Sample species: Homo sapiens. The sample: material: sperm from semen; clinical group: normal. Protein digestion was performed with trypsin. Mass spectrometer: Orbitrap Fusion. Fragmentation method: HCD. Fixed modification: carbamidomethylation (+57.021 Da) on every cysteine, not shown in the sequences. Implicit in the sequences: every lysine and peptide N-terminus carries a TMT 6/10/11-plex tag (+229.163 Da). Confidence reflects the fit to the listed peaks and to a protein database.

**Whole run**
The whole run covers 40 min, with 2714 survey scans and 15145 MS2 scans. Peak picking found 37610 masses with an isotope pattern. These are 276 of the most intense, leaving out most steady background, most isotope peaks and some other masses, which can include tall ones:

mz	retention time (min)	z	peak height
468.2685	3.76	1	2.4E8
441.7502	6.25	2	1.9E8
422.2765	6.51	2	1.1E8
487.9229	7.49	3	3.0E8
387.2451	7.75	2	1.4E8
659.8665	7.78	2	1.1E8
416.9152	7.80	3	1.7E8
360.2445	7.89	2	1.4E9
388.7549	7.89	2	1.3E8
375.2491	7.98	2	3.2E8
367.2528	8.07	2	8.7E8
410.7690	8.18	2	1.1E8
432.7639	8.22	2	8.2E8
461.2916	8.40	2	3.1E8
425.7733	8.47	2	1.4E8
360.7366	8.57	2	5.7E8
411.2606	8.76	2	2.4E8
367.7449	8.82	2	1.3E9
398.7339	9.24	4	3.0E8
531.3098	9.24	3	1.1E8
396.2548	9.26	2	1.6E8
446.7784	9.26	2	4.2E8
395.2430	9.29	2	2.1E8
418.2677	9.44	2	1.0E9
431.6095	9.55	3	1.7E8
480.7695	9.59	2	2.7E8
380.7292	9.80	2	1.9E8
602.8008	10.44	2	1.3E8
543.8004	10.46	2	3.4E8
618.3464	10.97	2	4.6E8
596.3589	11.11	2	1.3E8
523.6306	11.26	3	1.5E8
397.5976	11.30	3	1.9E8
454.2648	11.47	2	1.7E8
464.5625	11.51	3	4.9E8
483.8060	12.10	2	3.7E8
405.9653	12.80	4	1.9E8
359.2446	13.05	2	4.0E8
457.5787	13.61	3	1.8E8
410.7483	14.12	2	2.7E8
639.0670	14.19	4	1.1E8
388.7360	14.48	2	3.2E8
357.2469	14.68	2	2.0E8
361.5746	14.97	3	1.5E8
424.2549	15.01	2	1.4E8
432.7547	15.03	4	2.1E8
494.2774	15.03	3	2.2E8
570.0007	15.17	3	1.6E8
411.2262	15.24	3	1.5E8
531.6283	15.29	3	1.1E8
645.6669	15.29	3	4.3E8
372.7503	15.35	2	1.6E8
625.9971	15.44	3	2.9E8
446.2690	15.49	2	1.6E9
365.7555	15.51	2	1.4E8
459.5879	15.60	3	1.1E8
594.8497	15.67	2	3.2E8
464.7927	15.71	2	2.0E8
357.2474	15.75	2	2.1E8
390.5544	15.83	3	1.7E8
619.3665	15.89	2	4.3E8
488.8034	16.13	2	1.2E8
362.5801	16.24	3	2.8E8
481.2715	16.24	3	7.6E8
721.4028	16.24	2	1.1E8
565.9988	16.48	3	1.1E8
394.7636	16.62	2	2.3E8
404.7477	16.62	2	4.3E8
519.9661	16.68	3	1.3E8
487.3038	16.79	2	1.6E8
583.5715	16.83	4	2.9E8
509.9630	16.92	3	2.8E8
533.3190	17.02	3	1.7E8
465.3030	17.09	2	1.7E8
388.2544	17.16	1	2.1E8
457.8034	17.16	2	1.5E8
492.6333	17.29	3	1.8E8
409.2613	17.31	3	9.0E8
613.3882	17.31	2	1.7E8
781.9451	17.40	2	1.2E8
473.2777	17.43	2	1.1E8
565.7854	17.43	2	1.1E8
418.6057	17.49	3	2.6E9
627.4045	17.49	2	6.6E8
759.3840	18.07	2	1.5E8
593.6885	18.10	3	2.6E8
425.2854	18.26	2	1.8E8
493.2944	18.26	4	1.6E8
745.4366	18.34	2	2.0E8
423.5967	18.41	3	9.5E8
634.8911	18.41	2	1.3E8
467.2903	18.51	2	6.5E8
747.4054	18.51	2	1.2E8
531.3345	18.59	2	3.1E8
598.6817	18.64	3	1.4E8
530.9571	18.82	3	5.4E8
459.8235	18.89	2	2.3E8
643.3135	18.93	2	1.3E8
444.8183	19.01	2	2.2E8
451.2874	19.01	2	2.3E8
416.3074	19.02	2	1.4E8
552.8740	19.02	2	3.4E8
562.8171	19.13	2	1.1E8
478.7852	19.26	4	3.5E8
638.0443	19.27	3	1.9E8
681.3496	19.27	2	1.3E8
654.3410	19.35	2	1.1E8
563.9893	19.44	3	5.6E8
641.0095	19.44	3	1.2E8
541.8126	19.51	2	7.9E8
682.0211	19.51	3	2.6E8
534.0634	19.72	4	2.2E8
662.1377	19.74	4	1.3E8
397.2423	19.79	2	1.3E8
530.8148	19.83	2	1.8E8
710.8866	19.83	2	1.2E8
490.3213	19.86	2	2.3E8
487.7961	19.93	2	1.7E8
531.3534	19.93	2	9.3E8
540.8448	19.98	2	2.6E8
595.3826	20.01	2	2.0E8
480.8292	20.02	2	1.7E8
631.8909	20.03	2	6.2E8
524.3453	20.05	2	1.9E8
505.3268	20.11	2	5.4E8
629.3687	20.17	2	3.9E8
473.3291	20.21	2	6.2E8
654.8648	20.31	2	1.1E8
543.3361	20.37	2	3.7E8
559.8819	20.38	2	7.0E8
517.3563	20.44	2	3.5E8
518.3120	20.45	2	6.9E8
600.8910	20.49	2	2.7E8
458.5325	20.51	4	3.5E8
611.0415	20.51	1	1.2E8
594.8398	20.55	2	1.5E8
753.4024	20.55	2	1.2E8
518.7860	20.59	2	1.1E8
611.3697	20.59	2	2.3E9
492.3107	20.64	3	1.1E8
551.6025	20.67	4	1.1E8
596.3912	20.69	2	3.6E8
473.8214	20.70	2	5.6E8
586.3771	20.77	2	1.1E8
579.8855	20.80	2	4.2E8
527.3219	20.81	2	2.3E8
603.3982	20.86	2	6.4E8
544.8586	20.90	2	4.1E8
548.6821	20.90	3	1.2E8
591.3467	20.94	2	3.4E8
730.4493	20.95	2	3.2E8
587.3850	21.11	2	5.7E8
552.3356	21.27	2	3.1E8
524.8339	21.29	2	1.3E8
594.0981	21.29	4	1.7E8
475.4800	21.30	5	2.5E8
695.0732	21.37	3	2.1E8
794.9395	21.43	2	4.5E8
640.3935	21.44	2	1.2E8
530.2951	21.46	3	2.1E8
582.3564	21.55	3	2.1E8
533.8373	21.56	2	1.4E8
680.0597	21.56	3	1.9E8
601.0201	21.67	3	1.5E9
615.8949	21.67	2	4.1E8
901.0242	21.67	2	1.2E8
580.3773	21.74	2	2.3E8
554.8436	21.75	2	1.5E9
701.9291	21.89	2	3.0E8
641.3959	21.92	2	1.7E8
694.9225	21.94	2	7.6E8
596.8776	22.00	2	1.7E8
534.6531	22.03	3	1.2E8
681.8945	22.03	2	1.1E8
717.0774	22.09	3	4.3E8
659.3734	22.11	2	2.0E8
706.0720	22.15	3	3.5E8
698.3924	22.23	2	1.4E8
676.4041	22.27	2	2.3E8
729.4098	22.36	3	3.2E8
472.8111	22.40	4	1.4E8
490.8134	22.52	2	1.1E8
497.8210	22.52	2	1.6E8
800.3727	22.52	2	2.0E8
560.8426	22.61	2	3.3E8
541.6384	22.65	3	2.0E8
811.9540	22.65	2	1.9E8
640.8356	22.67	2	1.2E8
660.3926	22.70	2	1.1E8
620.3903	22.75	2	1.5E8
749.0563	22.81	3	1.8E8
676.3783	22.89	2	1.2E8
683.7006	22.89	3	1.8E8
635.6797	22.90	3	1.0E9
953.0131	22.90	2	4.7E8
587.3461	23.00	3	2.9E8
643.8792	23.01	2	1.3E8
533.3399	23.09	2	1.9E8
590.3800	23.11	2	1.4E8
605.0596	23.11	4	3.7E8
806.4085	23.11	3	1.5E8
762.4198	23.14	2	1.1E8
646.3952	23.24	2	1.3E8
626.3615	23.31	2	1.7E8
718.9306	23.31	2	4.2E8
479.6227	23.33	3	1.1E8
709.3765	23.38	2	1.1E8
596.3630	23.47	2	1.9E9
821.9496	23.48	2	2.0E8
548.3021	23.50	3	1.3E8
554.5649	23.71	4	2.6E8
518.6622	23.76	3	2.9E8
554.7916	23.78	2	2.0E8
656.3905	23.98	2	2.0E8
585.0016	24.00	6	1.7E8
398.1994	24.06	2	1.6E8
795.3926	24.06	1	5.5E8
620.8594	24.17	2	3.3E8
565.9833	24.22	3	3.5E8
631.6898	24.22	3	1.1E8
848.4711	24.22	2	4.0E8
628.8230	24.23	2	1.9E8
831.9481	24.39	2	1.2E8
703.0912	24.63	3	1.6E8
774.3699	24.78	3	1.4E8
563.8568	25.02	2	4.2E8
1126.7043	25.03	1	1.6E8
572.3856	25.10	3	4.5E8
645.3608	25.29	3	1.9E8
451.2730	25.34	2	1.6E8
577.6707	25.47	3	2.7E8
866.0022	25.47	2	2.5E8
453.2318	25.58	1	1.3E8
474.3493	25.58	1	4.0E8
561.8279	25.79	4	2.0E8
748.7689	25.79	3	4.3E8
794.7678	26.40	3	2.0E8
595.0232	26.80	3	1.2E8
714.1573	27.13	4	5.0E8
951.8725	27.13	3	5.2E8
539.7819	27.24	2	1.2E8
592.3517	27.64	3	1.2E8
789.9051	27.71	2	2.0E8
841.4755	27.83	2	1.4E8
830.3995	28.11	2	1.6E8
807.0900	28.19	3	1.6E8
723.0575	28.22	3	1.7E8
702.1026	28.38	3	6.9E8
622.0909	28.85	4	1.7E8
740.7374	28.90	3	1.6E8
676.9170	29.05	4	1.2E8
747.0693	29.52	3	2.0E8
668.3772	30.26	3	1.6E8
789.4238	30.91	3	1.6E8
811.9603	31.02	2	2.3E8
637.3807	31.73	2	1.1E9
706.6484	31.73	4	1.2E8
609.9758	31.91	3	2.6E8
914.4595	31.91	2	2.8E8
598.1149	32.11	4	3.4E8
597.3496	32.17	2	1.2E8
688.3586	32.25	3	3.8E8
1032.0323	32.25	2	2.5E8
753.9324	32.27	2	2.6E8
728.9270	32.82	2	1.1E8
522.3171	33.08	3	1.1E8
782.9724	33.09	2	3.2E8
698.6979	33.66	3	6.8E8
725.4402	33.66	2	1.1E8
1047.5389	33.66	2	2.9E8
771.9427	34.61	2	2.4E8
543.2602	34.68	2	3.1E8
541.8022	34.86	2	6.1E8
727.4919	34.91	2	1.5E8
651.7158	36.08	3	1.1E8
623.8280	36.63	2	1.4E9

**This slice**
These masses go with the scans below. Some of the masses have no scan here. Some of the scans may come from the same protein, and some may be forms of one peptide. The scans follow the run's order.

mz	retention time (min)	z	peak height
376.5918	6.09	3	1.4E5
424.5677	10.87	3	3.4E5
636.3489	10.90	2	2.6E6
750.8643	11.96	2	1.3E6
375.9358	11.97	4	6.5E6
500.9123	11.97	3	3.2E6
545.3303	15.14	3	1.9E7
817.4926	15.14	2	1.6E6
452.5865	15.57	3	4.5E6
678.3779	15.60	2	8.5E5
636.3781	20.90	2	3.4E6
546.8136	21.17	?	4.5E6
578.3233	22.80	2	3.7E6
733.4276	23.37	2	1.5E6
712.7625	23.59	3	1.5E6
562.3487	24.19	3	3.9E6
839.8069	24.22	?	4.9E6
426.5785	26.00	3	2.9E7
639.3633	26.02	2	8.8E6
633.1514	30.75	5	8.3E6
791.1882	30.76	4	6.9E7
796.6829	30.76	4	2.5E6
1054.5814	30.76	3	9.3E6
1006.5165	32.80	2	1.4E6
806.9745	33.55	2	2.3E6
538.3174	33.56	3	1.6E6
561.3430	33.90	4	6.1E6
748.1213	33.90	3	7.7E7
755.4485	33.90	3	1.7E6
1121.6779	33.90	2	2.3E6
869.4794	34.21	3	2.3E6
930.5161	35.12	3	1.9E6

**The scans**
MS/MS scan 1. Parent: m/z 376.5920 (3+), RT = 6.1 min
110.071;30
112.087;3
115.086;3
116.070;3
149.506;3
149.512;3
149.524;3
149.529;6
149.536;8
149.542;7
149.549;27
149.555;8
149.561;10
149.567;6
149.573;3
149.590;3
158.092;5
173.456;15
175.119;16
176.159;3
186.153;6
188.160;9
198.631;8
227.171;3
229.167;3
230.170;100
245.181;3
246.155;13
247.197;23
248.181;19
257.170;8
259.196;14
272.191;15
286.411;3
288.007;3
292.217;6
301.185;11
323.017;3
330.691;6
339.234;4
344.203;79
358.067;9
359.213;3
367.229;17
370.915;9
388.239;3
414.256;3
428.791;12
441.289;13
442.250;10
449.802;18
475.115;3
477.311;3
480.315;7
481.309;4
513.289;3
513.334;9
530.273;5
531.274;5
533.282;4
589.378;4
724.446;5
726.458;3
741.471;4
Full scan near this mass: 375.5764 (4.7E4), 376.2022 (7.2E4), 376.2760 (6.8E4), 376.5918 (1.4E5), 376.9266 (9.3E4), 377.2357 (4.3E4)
Labelled peaks: none
Proposed sequence: not identified

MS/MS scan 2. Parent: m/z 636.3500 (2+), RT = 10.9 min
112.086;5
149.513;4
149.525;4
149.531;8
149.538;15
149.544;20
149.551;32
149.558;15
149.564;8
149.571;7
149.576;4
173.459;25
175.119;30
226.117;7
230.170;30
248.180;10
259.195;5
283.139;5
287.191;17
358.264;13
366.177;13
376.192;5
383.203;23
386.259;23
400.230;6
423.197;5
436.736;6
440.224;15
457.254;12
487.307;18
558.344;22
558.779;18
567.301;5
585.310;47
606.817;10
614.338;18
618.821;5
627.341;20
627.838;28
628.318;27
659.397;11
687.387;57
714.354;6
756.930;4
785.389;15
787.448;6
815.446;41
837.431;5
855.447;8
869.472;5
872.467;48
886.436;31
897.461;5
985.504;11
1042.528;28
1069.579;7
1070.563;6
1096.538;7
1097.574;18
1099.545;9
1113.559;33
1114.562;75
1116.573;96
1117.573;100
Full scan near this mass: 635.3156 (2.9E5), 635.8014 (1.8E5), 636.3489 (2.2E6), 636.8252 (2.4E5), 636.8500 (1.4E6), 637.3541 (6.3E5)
Labelled peaks: 175.119 (y1), 400.230 (y3), 457.254 (y4), 585.310 (y5), 714.354 (y6), 785.389 (y7), 886.436 (y8), 985.504 (y9), 287.191 (b1), 386.259 (b2), 487.307 (b3), 558.344 (b4), 687.387 (b5), 815.446 (b6), 872.467 (b7), 1097.574 (b9), 383.203 (y3-NH3), 440.224 (y4-NH3), 855.447 (b7-NH3), 259.195 (a1), 358.264 (a2), 659.397 (a5), 787.448 (a6), 1069.579 (a9), 627.341 (parent-H2O++), 627.838 (parent-NH3++), 226.117 (PQ internal), 283.139 (QGP internal), 112.086 (immonium R-NH3), 230.170 (cleaved tag)
Proposed sequence: GVTAEQGPQR
Assignment confidence: 99%

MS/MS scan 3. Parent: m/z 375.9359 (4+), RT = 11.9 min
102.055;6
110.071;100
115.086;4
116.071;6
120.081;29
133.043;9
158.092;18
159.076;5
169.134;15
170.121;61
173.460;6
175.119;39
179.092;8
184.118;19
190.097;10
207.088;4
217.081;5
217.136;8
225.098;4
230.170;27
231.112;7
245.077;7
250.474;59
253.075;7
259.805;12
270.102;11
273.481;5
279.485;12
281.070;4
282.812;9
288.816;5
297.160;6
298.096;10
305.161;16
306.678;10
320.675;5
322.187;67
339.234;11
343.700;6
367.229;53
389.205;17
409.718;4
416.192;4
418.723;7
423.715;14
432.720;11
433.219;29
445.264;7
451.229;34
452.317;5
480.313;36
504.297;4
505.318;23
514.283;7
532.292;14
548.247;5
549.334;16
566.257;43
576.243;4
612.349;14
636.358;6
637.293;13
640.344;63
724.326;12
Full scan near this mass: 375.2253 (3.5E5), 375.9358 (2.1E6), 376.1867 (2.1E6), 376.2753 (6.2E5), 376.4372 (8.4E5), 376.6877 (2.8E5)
Labelled peaks: 175.119 (y1), 322.187 (y2), 451.229 (y3), 566.257 (y4), 637.293 (y5), 724.326 (y6), 367.229 (b1), 184.118 (b1++), 480.313 (b2), 640.344 (b3), 320.675 (b3++), 389.205 (b4++), 259.805 (b4+++), 432.720 (b5++), 288.816 (b5+++), 158.092 (y1-NH3), 305.161 (y2-NH3), 433.219 (y3-H2O), 548.247 (y4-H2O), 423.715 (b5-H2O++), 339.234 (a1), 452.317 (a2), 612.349 (a3), 159.076 (SA internal), 207.088 (HS-H2O internal), 217.081 (DE-CO internal), 225.098 (HS internal), 245.077 (DE internal), 270.102 (CH-CO internal), 298.096 (CH internal), 102.055 (immonium E), 110.071 (immonium H), 120.081 (immonium F), 133.043 (immonium C(cam)), 230.170 (cleaved tag)
Proposed sequence: HLCHSADEFR
Assignment confidence: 99%

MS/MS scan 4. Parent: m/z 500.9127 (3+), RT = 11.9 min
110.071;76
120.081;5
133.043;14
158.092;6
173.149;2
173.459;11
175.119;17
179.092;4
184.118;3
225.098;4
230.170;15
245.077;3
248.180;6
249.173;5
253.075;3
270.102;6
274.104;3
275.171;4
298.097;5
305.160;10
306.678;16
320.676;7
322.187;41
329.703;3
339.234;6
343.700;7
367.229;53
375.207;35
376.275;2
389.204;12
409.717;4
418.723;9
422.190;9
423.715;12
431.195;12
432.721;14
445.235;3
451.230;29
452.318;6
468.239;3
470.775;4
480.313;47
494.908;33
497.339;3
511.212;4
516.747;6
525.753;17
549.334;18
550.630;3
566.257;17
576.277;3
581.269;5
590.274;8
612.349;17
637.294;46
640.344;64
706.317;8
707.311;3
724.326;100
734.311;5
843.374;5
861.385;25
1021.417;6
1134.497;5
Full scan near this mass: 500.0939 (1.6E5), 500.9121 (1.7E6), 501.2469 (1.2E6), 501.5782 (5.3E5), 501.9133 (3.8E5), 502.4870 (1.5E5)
Same neutral mass as scan 3, at another charge and at about the same time. Recurring here: that scan's b4++, b5++, y1, y2, y3, y4, y5 and y6.
Labelled peaks: 175.119 (y1), 322.187 (y2), 451.230 (y3), 566.257 (y4), 637.294 (y5), 724.326 (y6), 861.385 (y7), 431.195 (y7++), 1021.417 (y8), 511.212 (y8++), 1134.497 (y9), 367.229 (b1), 184.118 (b1++), 480.313 (b2), 640.344 (b3), 320.676 (b3++), 389.204 (b4++), 432.721 (b5++), 468.239 (b6++), 525.753 (b7++), 590.274 (b8++), 158.092 (y1-NH3), 305.160 (y2-NH3), 706.317 (y6-H2O), 843.374 (y7-H2O), 422.190 (y7-H2O++), 423.715 (b5-H2O++), 516.747 (b7-H2O++), 581.269 (b8-H2O++), 339.234 (a1), 452.318 (a2), 612.349 (a3), 494.908 (parent-H2O+++), 225.098 (HS internal), 245.077 (DE internal), 270.102 (CH-CO internal), 274.104 (SAD internal), 298.097 (CH internal), 110.071 (immonium H), 120.081 (immonium F), 133.043 (immonium C(cam)), 230.170 (cleaved tag)
Proposed sequence: HLCHSADEFR
Assignment confidence: 99%

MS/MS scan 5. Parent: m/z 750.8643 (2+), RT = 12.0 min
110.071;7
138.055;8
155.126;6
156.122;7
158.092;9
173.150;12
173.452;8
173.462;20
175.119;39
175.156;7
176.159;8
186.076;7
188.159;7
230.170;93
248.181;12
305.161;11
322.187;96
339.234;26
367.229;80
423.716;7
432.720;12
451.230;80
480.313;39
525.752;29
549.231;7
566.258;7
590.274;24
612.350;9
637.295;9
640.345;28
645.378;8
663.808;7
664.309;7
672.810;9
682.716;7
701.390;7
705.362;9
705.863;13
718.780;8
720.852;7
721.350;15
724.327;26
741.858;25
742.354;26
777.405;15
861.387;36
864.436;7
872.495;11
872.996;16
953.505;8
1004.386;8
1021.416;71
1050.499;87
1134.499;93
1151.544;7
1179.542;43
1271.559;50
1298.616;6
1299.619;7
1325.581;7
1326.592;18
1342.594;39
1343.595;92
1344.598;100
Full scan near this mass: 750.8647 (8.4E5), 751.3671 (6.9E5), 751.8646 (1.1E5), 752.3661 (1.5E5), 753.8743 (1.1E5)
The same neutral mass as scan 3, in a different charge state and at about the same time. Recurring here: scan 3's b3, b5++, y1, y2, y3, y4, y5 and y6.
Labelled peaks: 175.119 (y1), 322.187 (y2), 451.230 (y3), 566.258 (y4), 637.295 (y5), 724.327 (y6), 861.387 (y7), 1021.416 (y8), 1134.499 (y9), 367.229 (b1), 480.313 (b2), 640.345 (b3), 777.405 (b4), 864.436 (b5), 432.720 (b5++), 1050.499 (b7), 525.752 (b7++), 1179.542 (b8), 590.274 (b8++), 663.808 (b9++), 158.092 (y1-NH3), 305.161 (y2-NH3), 549.231 (y4-NH3), 1004.386 (y8-NH3), 423.716 (b5-H2O++), 339.234 (a1), 612.350 (a3), 1151.544 (a8), 741.858 (parent-H2O++), 742.354 (parent-NH3++), 110.071 (immonium H), 230.170 (cleaved tag), 664.309 (b9++ iso1)
Proposed sequence: HLCHSADEFR
Assignment confidence: 99%

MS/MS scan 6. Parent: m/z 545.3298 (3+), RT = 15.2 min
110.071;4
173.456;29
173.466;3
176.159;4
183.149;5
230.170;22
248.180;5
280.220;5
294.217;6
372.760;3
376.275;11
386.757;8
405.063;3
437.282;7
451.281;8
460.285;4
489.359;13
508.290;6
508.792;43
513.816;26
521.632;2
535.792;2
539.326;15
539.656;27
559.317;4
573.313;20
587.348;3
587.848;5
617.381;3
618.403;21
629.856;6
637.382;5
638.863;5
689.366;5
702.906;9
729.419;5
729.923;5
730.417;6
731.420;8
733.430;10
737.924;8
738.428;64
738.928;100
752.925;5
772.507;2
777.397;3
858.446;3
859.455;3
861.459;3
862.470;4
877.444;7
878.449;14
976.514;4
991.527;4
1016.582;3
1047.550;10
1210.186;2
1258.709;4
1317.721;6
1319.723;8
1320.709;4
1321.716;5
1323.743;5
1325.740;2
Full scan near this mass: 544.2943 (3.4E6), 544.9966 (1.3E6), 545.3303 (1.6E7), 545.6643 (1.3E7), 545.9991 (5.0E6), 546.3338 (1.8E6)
Labelled peaks: 376.275 (y1), 489.359 (y2), 618.403 (y3), 733.430 (y4), 862.470 (y5), 976.514 (y6), 1047.550 (y7), 294.217 (b1++), 772.507 (b3), 386.757 (b3++), 451.281 (b4++), 1016.582 (b5), 508.792 (b5++), 573.313 (b6++), 1258.709 (b7), 629.856 (b7++), 539.326 (parent-H2O+++), 539.656 (parent-NH3+++), 230.170 (cleaved tag)
Proposed sequence: KANEDELK
Assignment confidence: 99%

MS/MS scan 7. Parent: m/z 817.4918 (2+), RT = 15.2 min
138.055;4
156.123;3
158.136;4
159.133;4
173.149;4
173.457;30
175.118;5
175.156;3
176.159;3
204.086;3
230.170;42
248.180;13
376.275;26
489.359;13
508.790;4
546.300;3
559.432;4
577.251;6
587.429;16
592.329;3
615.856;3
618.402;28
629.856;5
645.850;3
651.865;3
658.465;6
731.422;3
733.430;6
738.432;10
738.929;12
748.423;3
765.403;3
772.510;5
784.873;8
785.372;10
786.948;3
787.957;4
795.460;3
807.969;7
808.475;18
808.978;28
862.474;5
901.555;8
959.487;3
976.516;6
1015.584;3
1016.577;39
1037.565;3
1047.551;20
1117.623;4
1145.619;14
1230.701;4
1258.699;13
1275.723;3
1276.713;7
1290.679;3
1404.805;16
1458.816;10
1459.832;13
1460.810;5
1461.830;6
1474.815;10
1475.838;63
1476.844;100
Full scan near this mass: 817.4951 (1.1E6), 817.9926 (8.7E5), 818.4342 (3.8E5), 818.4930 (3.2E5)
Same neutral mass as scan 6, at another charge and at about the same time. Recurring here: that scan's b7++, y1, y2, y3, y4, y5, y6 and y7.
Labelled peaks: 376.275 (y1), 489.359 (y2), 618.402 (y3), 733.430 (y4), 862.474 (y5), 976.516 (y6), 1047.551 (y7), 587.429 (b1), 658.465 (b2), 772.510 (b3), 901.555 (b4), 1016.577 (b5), 508.790 (b5++), 1145.619 (b6), 1258.699 (b7), 629.856 (b7++), 959.487 (y6-NH3), 559.432 (a1), 1117.623 (a6), 808.978 (parent-NH3++), 230.170 (cleaved tag)
Proposed sequence: KANEDELK
Assignment confidence: 99%

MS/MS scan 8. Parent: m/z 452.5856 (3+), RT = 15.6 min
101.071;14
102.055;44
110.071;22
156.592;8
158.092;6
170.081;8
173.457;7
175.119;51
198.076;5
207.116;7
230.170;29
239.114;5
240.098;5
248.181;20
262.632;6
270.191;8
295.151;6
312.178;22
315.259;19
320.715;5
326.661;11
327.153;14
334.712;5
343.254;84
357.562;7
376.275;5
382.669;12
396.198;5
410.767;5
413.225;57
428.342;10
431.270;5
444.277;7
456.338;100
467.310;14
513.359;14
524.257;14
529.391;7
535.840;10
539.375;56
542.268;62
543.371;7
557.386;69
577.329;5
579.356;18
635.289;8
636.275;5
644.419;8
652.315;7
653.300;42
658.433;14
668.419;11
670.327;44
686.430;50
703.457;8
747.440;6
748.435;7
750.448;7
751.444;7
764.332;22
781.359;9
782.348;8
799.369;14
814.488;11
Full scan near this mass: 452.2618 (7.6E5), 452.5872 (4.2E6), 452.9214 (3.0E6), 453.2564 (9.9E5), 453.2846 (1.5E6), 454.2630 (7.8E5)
Labelled peaks: 175.119 (y1), 312.178 (y2), 156.592 (y2++), 413.225 (y3), 207.116 (y3++), 542.268 (y4), 670.327 (y5), 799.369 (y6), 343.254 (b1), 456.338 (b2), 557.386 (b3), 686.430 (b4), 814.488 (b5), 158.092 (y1-NH3), 295.151 (y2-NH3), 396.198 (y3-NH3), 524.257 (y4-H2O), 262.632 (y4-H2O++), 652.315 (y5-H2O), 653.300 (y5-NH3), 326.661 (y5-H2O++), 327.153 (y5-NH3++), 781.359 (y6-H2O), 782.348 (y6-NH3), 539.375 (b3-H2O), 668.419 (b4-H2O), 315.259 (a1), 428.342 (a2), 529.391 (a3), 658.433 (a4), 239.114 (TH internal), 101.071 (immonium Q), 102.055 (immonium E), 110.071 (immonium H), 230.170 (cleaved tag)
Proposed sequence: LLTEQETHR
Assignment confidence: 90%

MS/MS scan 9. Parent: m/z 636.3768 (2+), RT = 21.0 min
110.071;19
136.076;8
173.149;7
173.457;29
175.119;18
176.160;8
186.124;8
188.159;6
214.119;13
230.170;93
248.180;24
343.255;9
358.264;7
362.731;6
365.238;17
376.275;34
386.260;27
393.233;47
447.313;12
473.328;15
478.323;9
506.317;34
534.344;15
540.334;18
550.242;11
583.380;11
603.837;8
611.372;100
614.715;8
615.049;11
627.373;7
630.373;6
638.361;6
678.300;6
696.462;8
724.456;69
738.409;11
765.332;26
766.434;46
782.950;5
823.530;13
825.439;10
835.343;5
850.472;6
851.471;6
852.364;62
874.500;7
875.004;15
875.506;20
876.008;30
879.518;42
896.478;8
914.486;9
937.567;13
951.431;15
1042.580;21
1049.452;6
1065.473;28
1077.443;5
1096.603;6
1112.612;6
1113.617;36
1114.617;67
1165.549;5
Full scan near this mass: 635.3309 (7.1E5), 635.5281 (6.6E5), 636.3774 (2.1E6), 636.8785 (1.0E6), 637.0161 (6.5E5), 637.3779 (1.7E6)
Labelled peaks: 376.275 (y1), 447.313 (y2), 534.344 (y3), 766.434 (y5), 879.518 (y6), 393.233 (b1), 506.317 (b2), 738.409 (b4), 825.439 (b5), 896.478 (b6), 358.264 (y1-H2O), 365.238 (a1), 478.323 (a2), 627.373 (parent-H2O++), 136.076 (immonium Y), 230.170 (cleaved tag)
Proposed sequence: YIMTSAK
Assignment confidence: 95%

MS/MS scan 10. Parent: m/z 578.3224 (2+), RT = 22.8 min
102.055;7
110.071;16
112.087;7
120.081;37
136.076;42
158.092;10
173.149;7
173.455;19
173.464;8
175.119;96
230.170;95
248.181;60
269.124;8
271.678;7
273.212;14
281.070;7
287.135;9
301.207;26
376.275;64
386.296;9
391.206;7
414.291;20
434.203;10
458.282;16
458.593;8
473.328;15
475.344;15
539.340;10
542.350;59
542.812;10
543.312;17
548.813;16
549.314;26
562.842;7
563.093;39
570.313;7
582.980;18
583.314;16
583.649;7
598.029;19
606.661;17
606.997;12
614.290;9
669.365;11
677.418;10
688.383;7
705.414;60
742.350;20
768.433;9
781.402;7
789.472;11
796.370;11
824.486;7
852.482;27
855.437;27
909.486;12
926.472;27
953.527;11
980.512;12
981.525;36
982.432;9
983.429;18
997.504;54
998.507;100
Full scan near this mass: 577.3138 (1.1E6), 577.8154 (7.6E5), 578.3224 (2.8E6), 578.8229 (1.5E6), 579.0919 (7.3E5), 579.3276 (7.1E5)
Labelled peaks: 175.119 (y1), 614.290 (y4), 742.350 (y5), 855.437 (y6), 301.207 (b1), 414.291 (b2), 542.350 (b3), 705.414 (b4), 852.482 (b5), 981.525 (b6), 158.092 (y1-NH3), 287.135 (y2-NH3), 434.203 (y3-NH3), 688.383 (b4-NH3), 273.212 (a1), 386.296 (a2), 677.418 (a4), 824.486 (a5), 953.527 (a6), 102.055 (immonium E), 112.087 (immonium R-NH3), 120.081 (immonium F), 136.076 (immonium Y), 230.170 (cleaved tag)
Proposed sequence: AIQYFER
Assignment confidence: 99%

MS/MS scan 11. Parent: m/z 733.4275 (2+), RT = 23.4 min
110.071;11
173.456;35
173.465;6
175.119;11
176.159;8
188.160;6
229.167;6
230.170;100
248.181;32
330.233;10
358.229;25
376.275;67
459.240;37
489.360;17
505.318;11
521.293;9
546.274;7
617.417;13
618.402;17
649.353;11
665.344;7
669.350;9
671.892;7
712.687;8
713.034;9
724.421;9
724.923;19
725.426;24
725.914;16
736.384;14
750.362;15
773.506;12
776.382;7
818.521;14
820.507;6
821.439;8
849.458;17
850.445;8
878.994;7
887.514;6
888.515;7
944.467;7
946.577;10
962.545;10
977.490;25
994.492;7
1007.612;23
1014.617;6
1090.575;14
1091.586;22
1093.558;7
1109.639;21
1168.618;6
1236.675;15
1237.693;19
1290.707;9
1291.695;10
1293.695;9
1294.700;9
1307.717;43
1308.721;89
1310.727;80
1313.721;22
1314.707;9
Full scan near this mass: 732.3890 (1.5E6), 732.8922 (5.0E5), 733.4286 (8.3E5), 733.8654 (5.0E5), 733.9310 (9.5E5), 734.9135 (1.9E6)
Labelled peaks: 376.275 (y1), 489.360 (y2), 617.417 (y3), 773.506 (y5), 1007.612 (y7), 459.240 (b3), 546.274 (b4), 750.362 (b6), 977.490 (b8), 1090.575 (b9), 724.421 (parent-H2O++), 230.170 (cleaved tag)
Proposed sequence: GGDSFGVQIK
Assignment confidence: 99%

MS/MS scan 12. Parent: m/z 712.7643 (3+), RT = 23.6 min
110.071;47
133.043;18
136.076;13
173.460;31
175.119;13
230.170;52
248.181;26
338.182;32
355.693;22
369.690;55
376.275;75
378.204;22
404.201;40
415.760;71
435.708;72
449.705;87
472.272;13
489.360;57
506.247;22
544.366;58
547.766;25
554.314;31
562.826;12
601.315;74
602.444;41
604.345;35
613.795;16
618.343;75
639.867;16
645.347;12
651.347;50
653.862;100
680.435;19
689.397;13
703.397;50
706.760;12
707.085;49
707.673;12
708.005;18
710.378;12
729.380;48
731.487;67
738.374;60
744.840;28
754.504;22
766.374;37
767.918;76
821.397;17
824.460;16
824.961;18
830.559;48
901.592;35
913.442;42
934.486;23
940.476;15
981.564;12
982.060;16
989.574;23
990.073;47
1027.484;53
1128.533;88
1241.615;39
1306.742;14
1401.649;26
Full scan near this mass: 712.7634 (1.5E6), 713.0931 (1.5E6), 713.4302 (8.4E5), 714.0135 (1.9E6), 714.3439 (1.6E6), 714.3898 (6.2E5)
Labelled peaks: 376.275 (y1), 489.360 (y2), 602.444 (y3), 731.487 (y4), 830.559 (y5), 901.592 (y6), 415.760 (b3++), 554.314 (b5++), 618.343 (b6++), 653.862 (b7++), 703.397 (b8++), 767.918 (b9++), 824.460 (b10++), 645.347 (b7-NH3++), 706.760 (parent-H2O+++), 707.085 (parent-NH3+++), 136.076 (immonium Y), 230.170 (cleaved tag), 824.961 (b10++ iso1)
Proposed sequence: QKDYNQAVEILK
Assignment confidence: 90%

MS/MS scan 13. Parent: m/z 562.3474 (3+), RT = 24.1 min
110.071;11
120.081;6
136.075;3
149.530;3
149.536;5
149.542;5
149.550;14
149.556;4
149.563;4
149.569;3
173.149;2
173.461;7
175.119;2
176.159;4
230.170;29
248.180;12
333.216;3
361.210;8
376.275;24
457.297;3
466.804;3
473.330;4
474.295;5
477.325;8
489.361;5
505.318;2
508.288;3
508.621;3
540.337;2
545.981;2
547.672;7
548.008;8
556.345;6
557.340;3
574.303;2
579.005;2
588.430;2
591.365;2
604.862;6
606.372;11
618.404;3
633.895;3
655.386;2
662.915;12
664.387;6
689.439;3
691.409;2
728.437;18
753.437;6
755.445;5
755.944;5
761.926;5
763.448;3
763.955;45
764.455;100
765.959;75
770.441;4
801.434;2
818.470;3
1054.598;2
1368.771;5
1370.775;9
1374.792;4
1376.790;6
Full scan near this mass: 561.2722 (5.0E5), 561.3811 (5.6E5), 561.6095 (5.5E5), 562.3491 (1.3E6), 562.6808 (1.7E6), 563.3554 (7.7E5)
Labelled peaks: 376.275 (y1), 477.325 (y2), 606.372 (y3), 753.437 (y4), 662.915 (y7++), 361.210 (b1), 474.295 (b2), 466.804 (b4++), 540.337 (b5++), 604.862 (b6++), 655.386 (b7++), 557.340 (b3-H2O), 333.216 (a1), 556.345 (parent-H2O+++), 120.081 (immonium F), 230.170 (cleaved tag)
Proposed sequence: MLTKFETK
Assignment confidence: 99%

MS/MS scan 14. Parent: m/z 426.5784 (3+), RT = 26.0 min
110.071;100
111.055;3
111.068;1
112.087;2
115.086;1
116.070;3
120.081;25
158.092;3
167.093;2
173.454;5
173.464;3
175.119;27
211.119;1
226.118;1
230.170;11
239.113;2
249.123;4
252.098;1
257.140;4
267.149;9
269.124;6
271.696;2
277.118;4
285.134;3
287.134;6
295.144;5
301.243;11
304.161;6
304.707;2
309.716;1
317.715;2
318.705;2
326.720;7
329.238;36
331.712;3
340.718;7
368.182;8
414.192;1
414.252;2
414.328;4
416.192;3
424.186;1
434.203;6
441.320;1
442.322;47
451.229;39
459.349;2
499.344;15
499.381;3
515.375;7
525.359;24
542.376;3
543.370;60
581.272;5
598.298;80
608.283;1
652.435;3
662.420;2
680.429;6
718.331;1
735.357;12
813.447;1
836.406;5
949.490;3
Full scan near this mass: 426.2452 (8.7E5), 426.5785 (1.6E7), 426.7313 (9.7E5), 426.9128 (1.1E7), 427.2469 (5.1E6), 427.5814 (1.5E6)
Labelled peaks: 175.119 (y1), 304.161 (y2), 451.229 (y3), 226.118 (y3++), 598.298 (y4), 735.357 (y5), 368.182 (y5++), 836.406 (y6), 949.490 (y7), 329.238 (b1), 442.322 (b2), 543.370 (b3), 680.429 (b4), 340.718 (b4++), 414.252 (b5++), 158.092 (y1-NH3), 287.134 (y2-NH3), 434.203 (y3-NH3), 581.272 (y4-NH3), 718.331 (y5-NH3), 525.359 (b3-H2O), 662.420 (b4-H2O), 331.712 (b4-H2O++), 301.243 (a1), 414.328 (a2), 515.375 (a3), 652.435 (a4), 211.119 (TH-CO internal), 239.113 (TH internal), 249.123 (FE-CO internal), 257.140 (HF-CO internal), 267.149 (FF-CO internal), 277.118 (FE internal), 285.134 (HF internal), 295.144 (FF internal), 424.186 (FFE internal), 110.071 (immonium H), 112.087 (immonium R-NH3), 120.081 (immonium F), 230.170 (cleaved tag)
Proposed sequence: VLTHFFER
Assignment confidence: 99%

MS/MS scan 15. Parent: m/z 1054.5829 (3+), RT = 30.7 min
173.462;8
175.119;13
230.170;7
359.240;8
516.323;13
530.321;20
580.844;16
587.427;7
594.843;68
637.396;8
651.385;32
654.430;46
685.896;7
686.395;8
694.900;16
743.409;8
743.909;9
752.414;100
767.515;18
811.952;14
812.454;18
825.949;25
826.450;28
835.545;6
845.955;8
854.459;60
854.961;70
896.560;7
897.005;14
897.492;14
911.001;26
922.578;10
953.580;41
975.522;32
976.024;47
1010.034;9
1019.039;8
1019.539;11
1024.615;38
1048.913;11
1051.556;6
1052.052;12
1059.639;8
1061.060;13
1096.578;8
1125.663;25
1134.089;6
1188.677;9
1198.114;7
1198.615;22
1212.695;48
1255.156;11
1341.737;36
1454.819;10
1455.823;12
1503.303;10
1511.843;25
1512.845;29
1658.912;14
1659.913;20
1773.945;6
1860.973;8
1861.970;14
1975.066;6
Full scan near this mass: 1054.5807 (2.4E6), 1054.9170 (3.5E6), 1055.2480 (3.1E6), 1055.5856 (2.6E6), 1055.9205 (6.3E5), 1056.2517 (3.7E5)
Labelled peaks: 175.119 (y1), 359.240 (y3), 654.430 (y6), 767.515 (y7), 896.560 (y8), 953.580 (y9), 1024.615 (y10), 1125.663 (y11), 1212.695 (y12), 1341.737 (y13), 1454.819 (y14), 1511.843 (y15), 1658.912 (y16), 1773.945 (y17), 1860.973 (y18), 1052.052 (y20++), 587.427 (b1), 835.545 (b3), 922.578 (b4), 1059.639 (b5), 530.321 (b5++), 1188.677 (b6), 594.843 (b6++), 651.385 (b7++), 694.900 (b8++), 752.414 (b9++), 825.949 (b10++), 854.459 (b11++), 911.001 (b12++), 975.522 (b13++), 1019.039 (b14++), 1198.114 (b18++), 685.896 (b8-H2O++), 743.409 (b9-H2O++), 1010.034 (b14-H2O++), 1096.578 (b16-NH3++), 1048.913 (parent-NH3+++), 230.170 (cleaved tag), 686.395 (b8-H2O++ iso1), 743.909 (b9-H2O++ iso1), 826.450 (b10++ iso1), 854.961 (b11++ iso1), 976.024 (b13++ iso1), 1019.539 (b14++ iso1), 1455.823 (y14 iso1), 1512.845 (y15 iso1), 1659.913 (y16 iso1), 1861.970 (y18 iso1)
Proposed sequence: KTFSHELSDFGLESTAGEIPVVAIR
Assignment confidence: 99%

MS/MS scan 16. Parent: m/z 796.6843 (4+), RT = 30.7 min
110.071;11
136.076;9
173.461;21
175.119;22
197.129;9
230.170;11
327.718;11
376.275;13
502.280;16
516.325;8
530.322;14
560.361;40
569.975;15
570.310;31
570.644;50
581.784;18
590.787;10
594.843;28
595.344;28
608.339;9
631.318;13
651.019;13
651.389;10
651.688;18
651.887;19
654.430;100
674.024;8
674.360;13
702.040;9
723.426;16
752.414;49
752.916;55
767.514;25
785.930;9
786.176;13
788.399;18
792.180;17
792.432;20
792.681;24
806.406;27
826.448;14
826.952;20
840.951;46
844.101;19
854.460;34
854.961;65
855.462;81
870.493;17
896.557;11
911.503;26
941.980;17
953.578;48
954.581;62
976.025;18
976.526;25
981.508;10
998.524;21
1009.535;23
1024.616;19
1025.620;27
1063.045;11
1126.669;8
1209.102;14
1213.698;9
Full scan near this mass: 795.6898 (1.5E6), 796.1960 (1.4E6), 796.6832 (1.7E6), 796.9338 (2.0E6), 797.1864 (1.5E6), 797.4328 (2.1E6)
Labelled peaks: 175.119 (y1), 654.430 (y6), 327.718 (y6++), 767.514 (y7), 896.557 (y8), 953.578 (y9), 1024.616 (y10), 840.951 (y16++), 941.980 (y18++), 998.524 (y19++), 1063.045 (y20++), 530.322 (b5++), 594.843 (b6++), 651.389 (b7++), 752.414 (b9++), 854.460 (b11++), 569.975 (b11+++), 1209.102 (b18++), 806.406 (b18+++), 844.101 (b19+++), 792.180 (parent-H2O++++), 792.432 (parent-NH3++++), 110.071 (immonium H), 230.170 (cleaved tag), 570.310 (b11+++ iso1), 570.644 (b11+++ iso2), 595.344 (b6++ iso1), 752.916 (b9++ iso1), 792.681 (parent-NH3++++ iso1), 854.961 (b11++ iso1), 855.462 (b11++ iso2)
Proposed sequence: KTFSHELSDFGLESTAGEIPVVAIR plus a sodium ion in place of a proton (+21.982 Da), site not determined
Assignment confidence: 40%

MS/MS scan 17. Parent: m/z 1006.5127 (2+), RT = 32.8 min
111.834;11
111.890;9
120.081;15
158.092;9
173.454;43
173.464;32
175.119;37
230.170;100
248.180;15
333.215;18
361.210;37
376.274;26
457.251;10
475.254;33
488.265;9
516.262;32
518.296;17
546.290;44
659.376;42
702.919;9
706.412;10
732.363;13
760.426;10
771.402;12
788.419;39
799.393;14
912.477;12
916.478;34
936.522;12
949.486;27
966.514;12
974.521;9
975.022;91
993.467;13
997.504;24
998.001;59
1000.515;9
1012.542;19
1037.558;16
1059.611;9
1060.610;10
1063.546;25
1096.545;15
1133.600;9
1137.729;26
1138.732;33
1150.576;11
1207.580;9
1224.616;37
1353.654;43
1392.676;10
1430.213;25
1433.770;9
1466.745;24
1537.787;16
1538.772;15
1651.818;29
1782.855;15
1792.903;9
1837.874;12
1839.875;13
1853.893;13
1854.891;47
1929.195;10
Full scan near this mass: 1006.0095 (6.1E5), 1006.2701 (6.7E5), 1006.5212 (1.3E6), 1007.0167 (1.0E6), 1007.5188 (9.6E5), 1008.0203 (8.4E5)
Labelled peaks: 175.119 (y1), 949.486 (y8), 1096.545 (y9), 1224.616 (y10), 1353.654 (y11), 1466.745 (y12), 1537.787 (y13), 1651.818 (y14), 361.210 (b1), 475.254 (b2), 546.290 (b3), 659.376 (b4), 788.419 (b5), 916.478 (b6), 1063.546 (b7), 1150.576 (b8), 1392.676 (b10), 158.092 (y1-NH3), 1207.580 (y10-NH3), 333.215 (a1), 518.296 (a3), 760.426 (a5), 997.504 (parent-H2O++), 998.001 (parent-NH3++), 120.081 (immonium F), 230.170 (cleaved tag)
Proposed sequence: MNALEQFSQNAFQVR
Assignment confidence: 99%

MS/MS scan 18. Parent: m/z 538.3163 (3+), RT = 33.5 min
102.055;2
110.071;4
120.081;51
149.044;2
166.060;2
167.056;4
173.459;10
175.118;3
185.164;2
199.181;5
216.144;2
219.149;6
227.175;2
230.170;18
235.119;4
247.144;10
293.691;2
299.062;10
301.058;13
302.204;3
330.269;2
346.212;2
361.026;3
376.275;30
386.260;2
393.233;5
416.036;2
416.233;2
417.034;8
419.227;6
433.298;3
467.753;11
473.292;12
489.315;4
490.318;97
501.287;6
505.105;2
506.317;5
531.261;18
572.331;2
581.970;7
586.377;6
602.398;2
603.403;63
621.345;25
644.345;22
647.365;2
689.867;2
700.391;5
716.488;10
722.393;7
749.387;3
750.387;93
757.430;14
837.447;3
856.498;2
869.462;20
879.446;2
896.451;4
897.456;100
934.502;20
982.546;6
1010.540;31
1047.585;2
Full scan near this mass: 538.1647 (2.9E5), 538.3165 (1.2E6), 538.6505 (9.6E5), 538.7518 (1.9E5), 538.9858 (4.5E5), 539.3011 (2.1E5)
Labelled peaks: 376.275 (y1), 490.318 (y2), 603.403 (y3), 302.204 (y3++), 716.488 (y4), 393.233 (b1), 506.317 (b2), 621.345 (b3), 750.387 (b4), 897.456 (b5), 1010.540 (b6), 473.292 (y2-NH3), 586.377 (y3-NH3), 293.691 (y3-NH3++), 879.446 (b5-H2O), 722.393 (a4), 869.462 (a5), 982.546 (a6), 199.181 (LL-CO internal), 227.175 (LL internal), 102.055 (immonium E), 120.081 (immonium F), 230.170 (cleaved tag)
Proposed sequence: YLDEFLLNK
Assignment confidence: 99%

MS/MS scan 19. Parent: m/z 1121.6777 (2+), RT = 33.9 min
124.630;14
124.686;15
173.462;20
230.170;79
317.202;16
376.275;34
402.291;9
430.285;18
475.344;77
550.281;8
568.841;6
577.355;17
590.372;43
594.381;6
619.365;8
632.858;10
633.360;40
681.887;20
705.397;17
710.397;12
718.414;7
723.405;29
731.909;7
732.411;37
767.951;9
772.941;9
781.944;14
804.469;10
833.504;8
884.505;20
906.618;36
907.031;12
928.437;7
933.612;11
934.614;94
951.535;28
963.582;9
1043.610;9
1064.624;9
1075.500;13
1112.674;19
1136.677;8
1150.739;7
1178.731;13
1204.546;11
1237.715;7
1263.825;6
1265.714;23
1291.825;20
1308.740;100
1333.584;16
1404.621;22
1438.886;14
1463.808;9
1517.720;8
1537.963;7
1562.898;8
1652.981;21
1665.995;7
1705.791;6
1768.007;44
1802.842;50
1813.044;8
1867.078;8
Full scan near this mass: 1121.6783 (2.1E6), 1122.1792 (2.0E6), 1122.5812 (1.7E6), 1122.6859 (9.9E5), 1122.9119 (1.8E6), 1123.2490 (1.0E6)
Labelled peaks: 376.275 (y1), 475.344 (y2), 590.372 (y3), 705.397 (y4), 804.469 (y5), 951.535 (y6), 1064.624 (y7), 1308.740 (y9), 1665.995 (y10), 833.504 (y10++), 907.031 (y11++), 963.582 (y12++), 317.202 (b1), 430.285 (b2), 577.355 (b3), 934.614 (b4), 1178.731 (b6), 1291.825 (b7), 1438.886 (b8), 1537.963 (b9), 1652.981 (b10), 1768.007 (b11), 884.505 (b11++), 1867.078 (b12), 402.291 (a2), 906.618 (a4), 1150.739 (a6), 1263.825 (a7), 1112.674 (parent-H2O++), 230.170 (cleaved tag)
Proposed sequence: SIFKPFIFVDDVK
Assignment confidence: 99%
Probably mixed in: EKYSIGEPTVPSTLAEEFTYNPFMR (3+, m/z 1122.25): 550.281 (y4), 928.437 (y7), 1075.500 (y8), 1136.677 (b6), 1204.546 (y9), 1265.714 (b7), 1333.584 (y10), 1404.621 (y11), 1463.808 (b9), 1705.791 (y14), 1802.842 (y15)

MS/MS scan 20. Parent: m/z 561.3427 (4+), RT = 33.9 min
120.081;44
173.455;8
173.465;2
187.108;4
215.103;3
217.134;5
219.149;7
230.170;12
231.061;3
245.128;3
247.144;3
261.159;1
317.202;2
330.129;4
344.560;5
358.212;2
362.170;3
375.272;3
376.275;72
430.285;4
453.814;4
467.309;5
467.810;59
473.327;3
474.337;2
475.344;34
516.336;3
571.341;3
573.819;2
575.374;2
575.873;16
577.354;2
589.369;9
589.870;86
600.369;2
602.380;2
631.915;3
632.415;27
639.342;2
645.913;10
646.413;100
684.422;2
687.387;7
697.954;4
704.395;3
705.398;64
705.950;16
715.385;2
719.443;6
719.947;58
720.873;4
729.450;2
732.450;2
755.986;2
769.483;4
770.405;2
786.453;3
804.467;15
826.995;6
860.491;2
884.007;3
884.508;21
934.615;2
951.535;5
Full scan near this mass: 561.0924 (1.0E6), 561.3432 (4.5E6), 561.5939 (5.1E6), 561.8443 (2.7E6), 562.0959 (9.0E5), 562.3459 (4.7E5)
The same neutral mass as scan 19, in a different charge state and at about the same time. Recurring here: that scan's b3, b4, b11++, y1, y2, y4, y5 and y6.
Labelled peaks: 376.275 (y1), 475.344 (y2), 705.398 (y4), 804.467 (y5), 951.535 (y6), 317.202 (b1), 430.285 (b2), 577.354 (b3), 934.615 (b4), 467.810 (b4++), 516.336 (b5++), 589.870 (b6++), 646.413 (b7++), 719.947 (b8++), 769.483 (b9++), 826.995 (b10++), 884.508 (b11++), 687.387 (y4-H2O), 786.453 (y5-H2O), 187.108 (VD-CO internal), 215.103 (VD internal), 217.134 (PF-CO internal), 219.149 (FV-CO internal), 231.061 (DD internal), 245.128 (PF internal), 247.144 (FV internal), 261.159 (IF internal), 330.129 (VDD internal), 358.212 (PFI internal), 362.170 (FVD internal), 120.081 (immonium F), 230.170 (cleaved tag)
Proposed sequence: SIFKPFIFVDDVK
Assignment confidence: 99%

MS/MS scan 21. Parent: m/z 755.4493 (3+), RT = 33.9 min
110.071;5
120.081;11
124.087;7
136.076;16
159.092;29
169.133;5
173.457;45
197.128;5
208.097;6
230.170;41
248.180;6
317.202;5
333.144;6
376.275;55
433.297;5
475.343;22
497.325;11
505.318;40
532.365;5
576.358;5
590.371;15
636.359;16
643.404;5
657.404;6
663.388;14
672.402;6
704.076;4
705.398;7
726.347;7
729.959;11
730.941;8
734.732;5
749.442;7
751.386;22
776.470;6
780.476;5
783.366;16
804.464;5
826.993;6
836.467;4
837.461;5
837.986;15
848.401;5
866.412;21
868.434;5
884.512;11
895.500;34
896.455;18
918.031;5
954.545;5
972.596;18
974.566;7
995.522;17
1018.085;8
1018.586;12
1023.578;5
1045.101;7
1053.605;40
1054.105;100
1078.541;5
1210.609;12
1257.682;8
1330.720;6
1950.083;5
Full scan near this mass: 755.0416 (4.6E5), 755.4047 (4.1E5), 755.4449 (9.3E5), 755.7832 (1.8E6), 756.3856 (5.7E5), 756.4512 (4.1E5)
Labelled peaks: none
Proposed sequence: unassigned

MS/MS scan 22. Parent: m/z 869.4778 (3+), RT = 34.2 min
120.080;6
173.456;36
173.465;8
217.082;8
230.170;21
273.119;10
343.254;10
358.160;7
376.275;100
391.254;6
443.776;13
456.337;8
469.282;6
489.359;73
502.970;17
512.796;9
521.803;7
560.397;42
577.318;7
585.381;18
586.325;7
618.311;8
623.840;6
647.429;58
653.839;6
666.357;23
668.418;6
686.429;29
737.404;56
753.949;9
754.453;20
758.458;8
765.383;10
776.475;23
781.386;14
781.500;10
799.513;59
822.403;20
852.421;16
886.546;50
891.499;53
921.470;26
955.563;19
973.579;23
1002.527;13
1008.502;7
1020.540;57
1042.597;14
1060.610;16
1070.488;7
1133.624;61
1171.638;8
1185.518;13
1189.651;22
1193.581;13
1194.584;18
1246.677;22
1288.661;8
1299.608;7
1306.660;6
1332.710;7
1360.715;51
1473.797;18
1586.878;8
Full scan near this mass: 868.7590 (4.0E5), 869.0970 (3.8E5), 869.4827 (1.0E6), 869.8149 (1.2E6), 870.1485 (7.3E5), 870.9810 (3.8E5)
Labelled peaks: 376.275 (y1), 489.359 (y2), 560.397 (y3), 647.429 (y4), 776.475 (y5), 891.499 (y6), 1020.540 (y7), 1133.624 (y8), 343.254 (b1), 456.337 (b2), 585.381 (b3), 686.429 (b4), 799.513 (b5), 886.546 (b6), 973.579 (b7), 1060.610 (b8), 1189.651 (b9), 1246.677 (b10), 1360.715 (b11), 1473.797 (b12), 1586.878 (b13), 758.458 (y5-H2O), 1002.527 (y7-H2O), 668.418 (b4-H2O), 781.500 (b5-H2O), 955.563 (b7-H2O), 1042.597 (b8-H2O), 1171.638 (b9-H2O), 217.082 (SE internal), 358.160 (LED internal), 230.170 (cleaved tag)
Proposed sequence: ILETLSSSEGNILEDESAIK
Assignment confidence: 99%

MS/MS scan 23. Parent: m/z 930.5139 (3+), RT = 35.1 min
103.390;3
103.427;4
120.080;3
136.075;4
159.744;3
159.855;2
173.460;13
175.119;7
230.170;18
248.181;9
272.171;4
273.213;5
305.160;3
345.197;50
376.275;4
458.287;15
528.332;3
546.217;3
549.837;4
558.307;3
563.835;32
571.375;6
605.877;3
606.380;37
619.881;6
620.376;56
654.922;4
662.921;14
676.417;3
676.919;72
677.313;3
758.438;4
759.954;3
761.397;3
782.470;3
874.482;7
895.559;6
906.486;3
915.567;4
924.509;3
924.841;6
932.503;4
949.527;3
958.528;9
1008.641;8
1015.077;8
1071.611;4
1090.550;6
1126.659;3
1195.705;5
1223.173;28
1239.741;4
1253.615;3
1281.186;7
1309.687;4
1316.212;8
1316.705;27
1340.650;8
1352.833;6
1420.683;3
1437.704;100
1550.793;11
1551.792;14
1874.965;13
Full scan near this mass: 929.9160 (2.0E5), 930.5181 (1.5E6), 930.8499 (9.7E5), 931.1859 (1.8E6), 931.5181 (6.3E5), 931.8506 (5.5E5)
Labelled peaks: 175.119 (y1), 761.397 (y5), 874.482 (y6), 1090.550 (y8), 1253.615 (y9), 1340.650 (y10), 1437.704 (y11), 1550.793 (y12), 1874.965 (y15), 1223.173 (y19++), 345.197 (b1), 558.307 (b4), 915.567 (b5), 458.287 (b5++), 1126.659 (b7), 563.835 (b7++), 1239.741 (b8), 620.376 (b8++), 1352.833 (b9), 676.919 (b9++), 958.528 (b14++), 1015.077 (b15++), 1071.611 (b16++), 305.160 (y2-NH3), 1420.683 (y11-NH3), 759.954 (b11-H2O++), 949.527 (b14-H2O++), 924.509 (parent-H2O+++), 924.841 (parent-NH3+++), 571.375 (GGVK internal), 677.313 (PSYSEL internal), 120.080 (immonium F), 136.075 (immonium Y), 230.170 (cleaved tag), 1551.792 (y12 iso1)
Proposed sequence: N(deam)GGVKPNIIPSYSELIYYFR
Assignment confidence: 99%

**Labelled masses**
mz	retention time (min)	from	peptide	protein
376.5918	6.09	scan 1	unknown	-
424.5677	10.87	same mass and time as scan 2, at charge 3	GVTAEQGPQR	EFCAB5
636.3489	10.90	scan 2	GVTAEQGPQR	EFCAB5
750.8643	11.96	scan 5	HLCHSADEFR	EFCAB5
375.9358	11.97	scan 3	HLCHSADEFR	EFCAB5
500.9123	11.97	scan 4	HLCHSADEFR	EFCAB5
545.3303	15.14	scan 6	KANEDELK	PSMD6
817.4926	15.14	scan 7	KANEDELK	PSMD6
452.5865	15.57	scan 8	LLTEQETHR	EFCAB5
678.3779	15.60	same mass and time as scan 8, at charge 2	LLTEQETHR	EFCAB5
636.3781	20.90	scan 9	YIMTSAK	IFT88
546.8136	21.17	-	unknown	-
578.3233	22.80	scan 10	AIQYFER	IFT88
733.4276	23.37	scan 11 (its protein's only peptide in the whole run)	GGDSFGVQIK	CGN (rests on one peptide)
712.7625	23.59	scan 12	QKDYNQAVEILK	IFT88
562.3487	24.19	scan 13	MLTKFETK	COPA
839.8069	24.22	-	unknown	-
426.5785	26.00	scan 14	VLTHFFER	PM20D2
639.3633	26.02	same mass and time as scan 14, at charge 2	VLTHFFER	PM20D2
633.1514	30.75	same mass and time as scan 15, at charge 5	KTFSHELSDFGLESTAGEIPVVAIR	PDIA3
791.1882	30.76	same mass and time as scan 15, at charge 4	KTFSHELSDFGLESTAGEIPVVAIR	PDIA3
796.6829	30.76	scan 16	KTFSHELSDFGLESTAGEIPVVAIR with a sodium ion in place of a proton (+21.982 Da); the site is not settled (only a guess)	PDIA3, if the peptide is right
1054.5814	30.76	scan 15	KTFSHELSDFGLESTAGEIPVVAIR	PDIA3
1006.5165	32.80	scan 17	MNALEQFSQNAFQVR	EFCAB5
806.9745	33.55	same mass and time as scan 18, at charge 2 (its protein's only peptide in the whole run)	YLDEFLLNK	MYO9B (rests on one peptide)
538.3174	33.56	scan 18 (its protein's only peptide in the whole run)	YLDEFLLNK	MYO9B (rests on one peptide)
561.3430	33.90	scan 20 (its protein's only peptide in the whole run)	SIFKPFIFVDDVK	SCRN1 (rests on one peptide)
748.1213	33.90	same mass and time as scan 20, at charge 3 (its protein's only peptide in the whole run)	SIFKPFIFVDDVK	SCRN1 (rests on one peptide)
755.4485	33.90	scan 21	unknown	-
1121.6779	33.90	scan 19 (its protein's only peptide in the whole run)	SIFKPFIFVDDVK	SCRN1 (rests on one peptide)
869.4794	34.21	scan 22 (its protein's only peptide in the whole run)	ILETLSSSEGNILEDESAIK	DNAH12 (rests on one peptide)
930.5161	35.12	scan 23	N(deam)GGVKPNIIPSYSELIYYFR	PM20D2

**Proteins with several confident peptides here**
- Scans 2, 3, 4, 5, 8 and 17: 4 peptides of EF-hand calcium-binding domain-containing protein 5 (EFCAB5, A4FU69). These scans cover residues 368-377, 511-520, 562-570 and 855-869 of its 1503 residues.
- Scans 9, 10 and 12: 3 peptides of Intraflagellar transport protein 88 homolog (IFT88, Q13099). These scans cover residues 378-384, 428-439 and 639-645 of its 824 residues.
- Scans 14 and 23: 2 peptides of Xaa-Arg dipeptidase (PM20D2, Q8IYS1). These scans cover residues 61-68 and 257-276 of its 436 residues.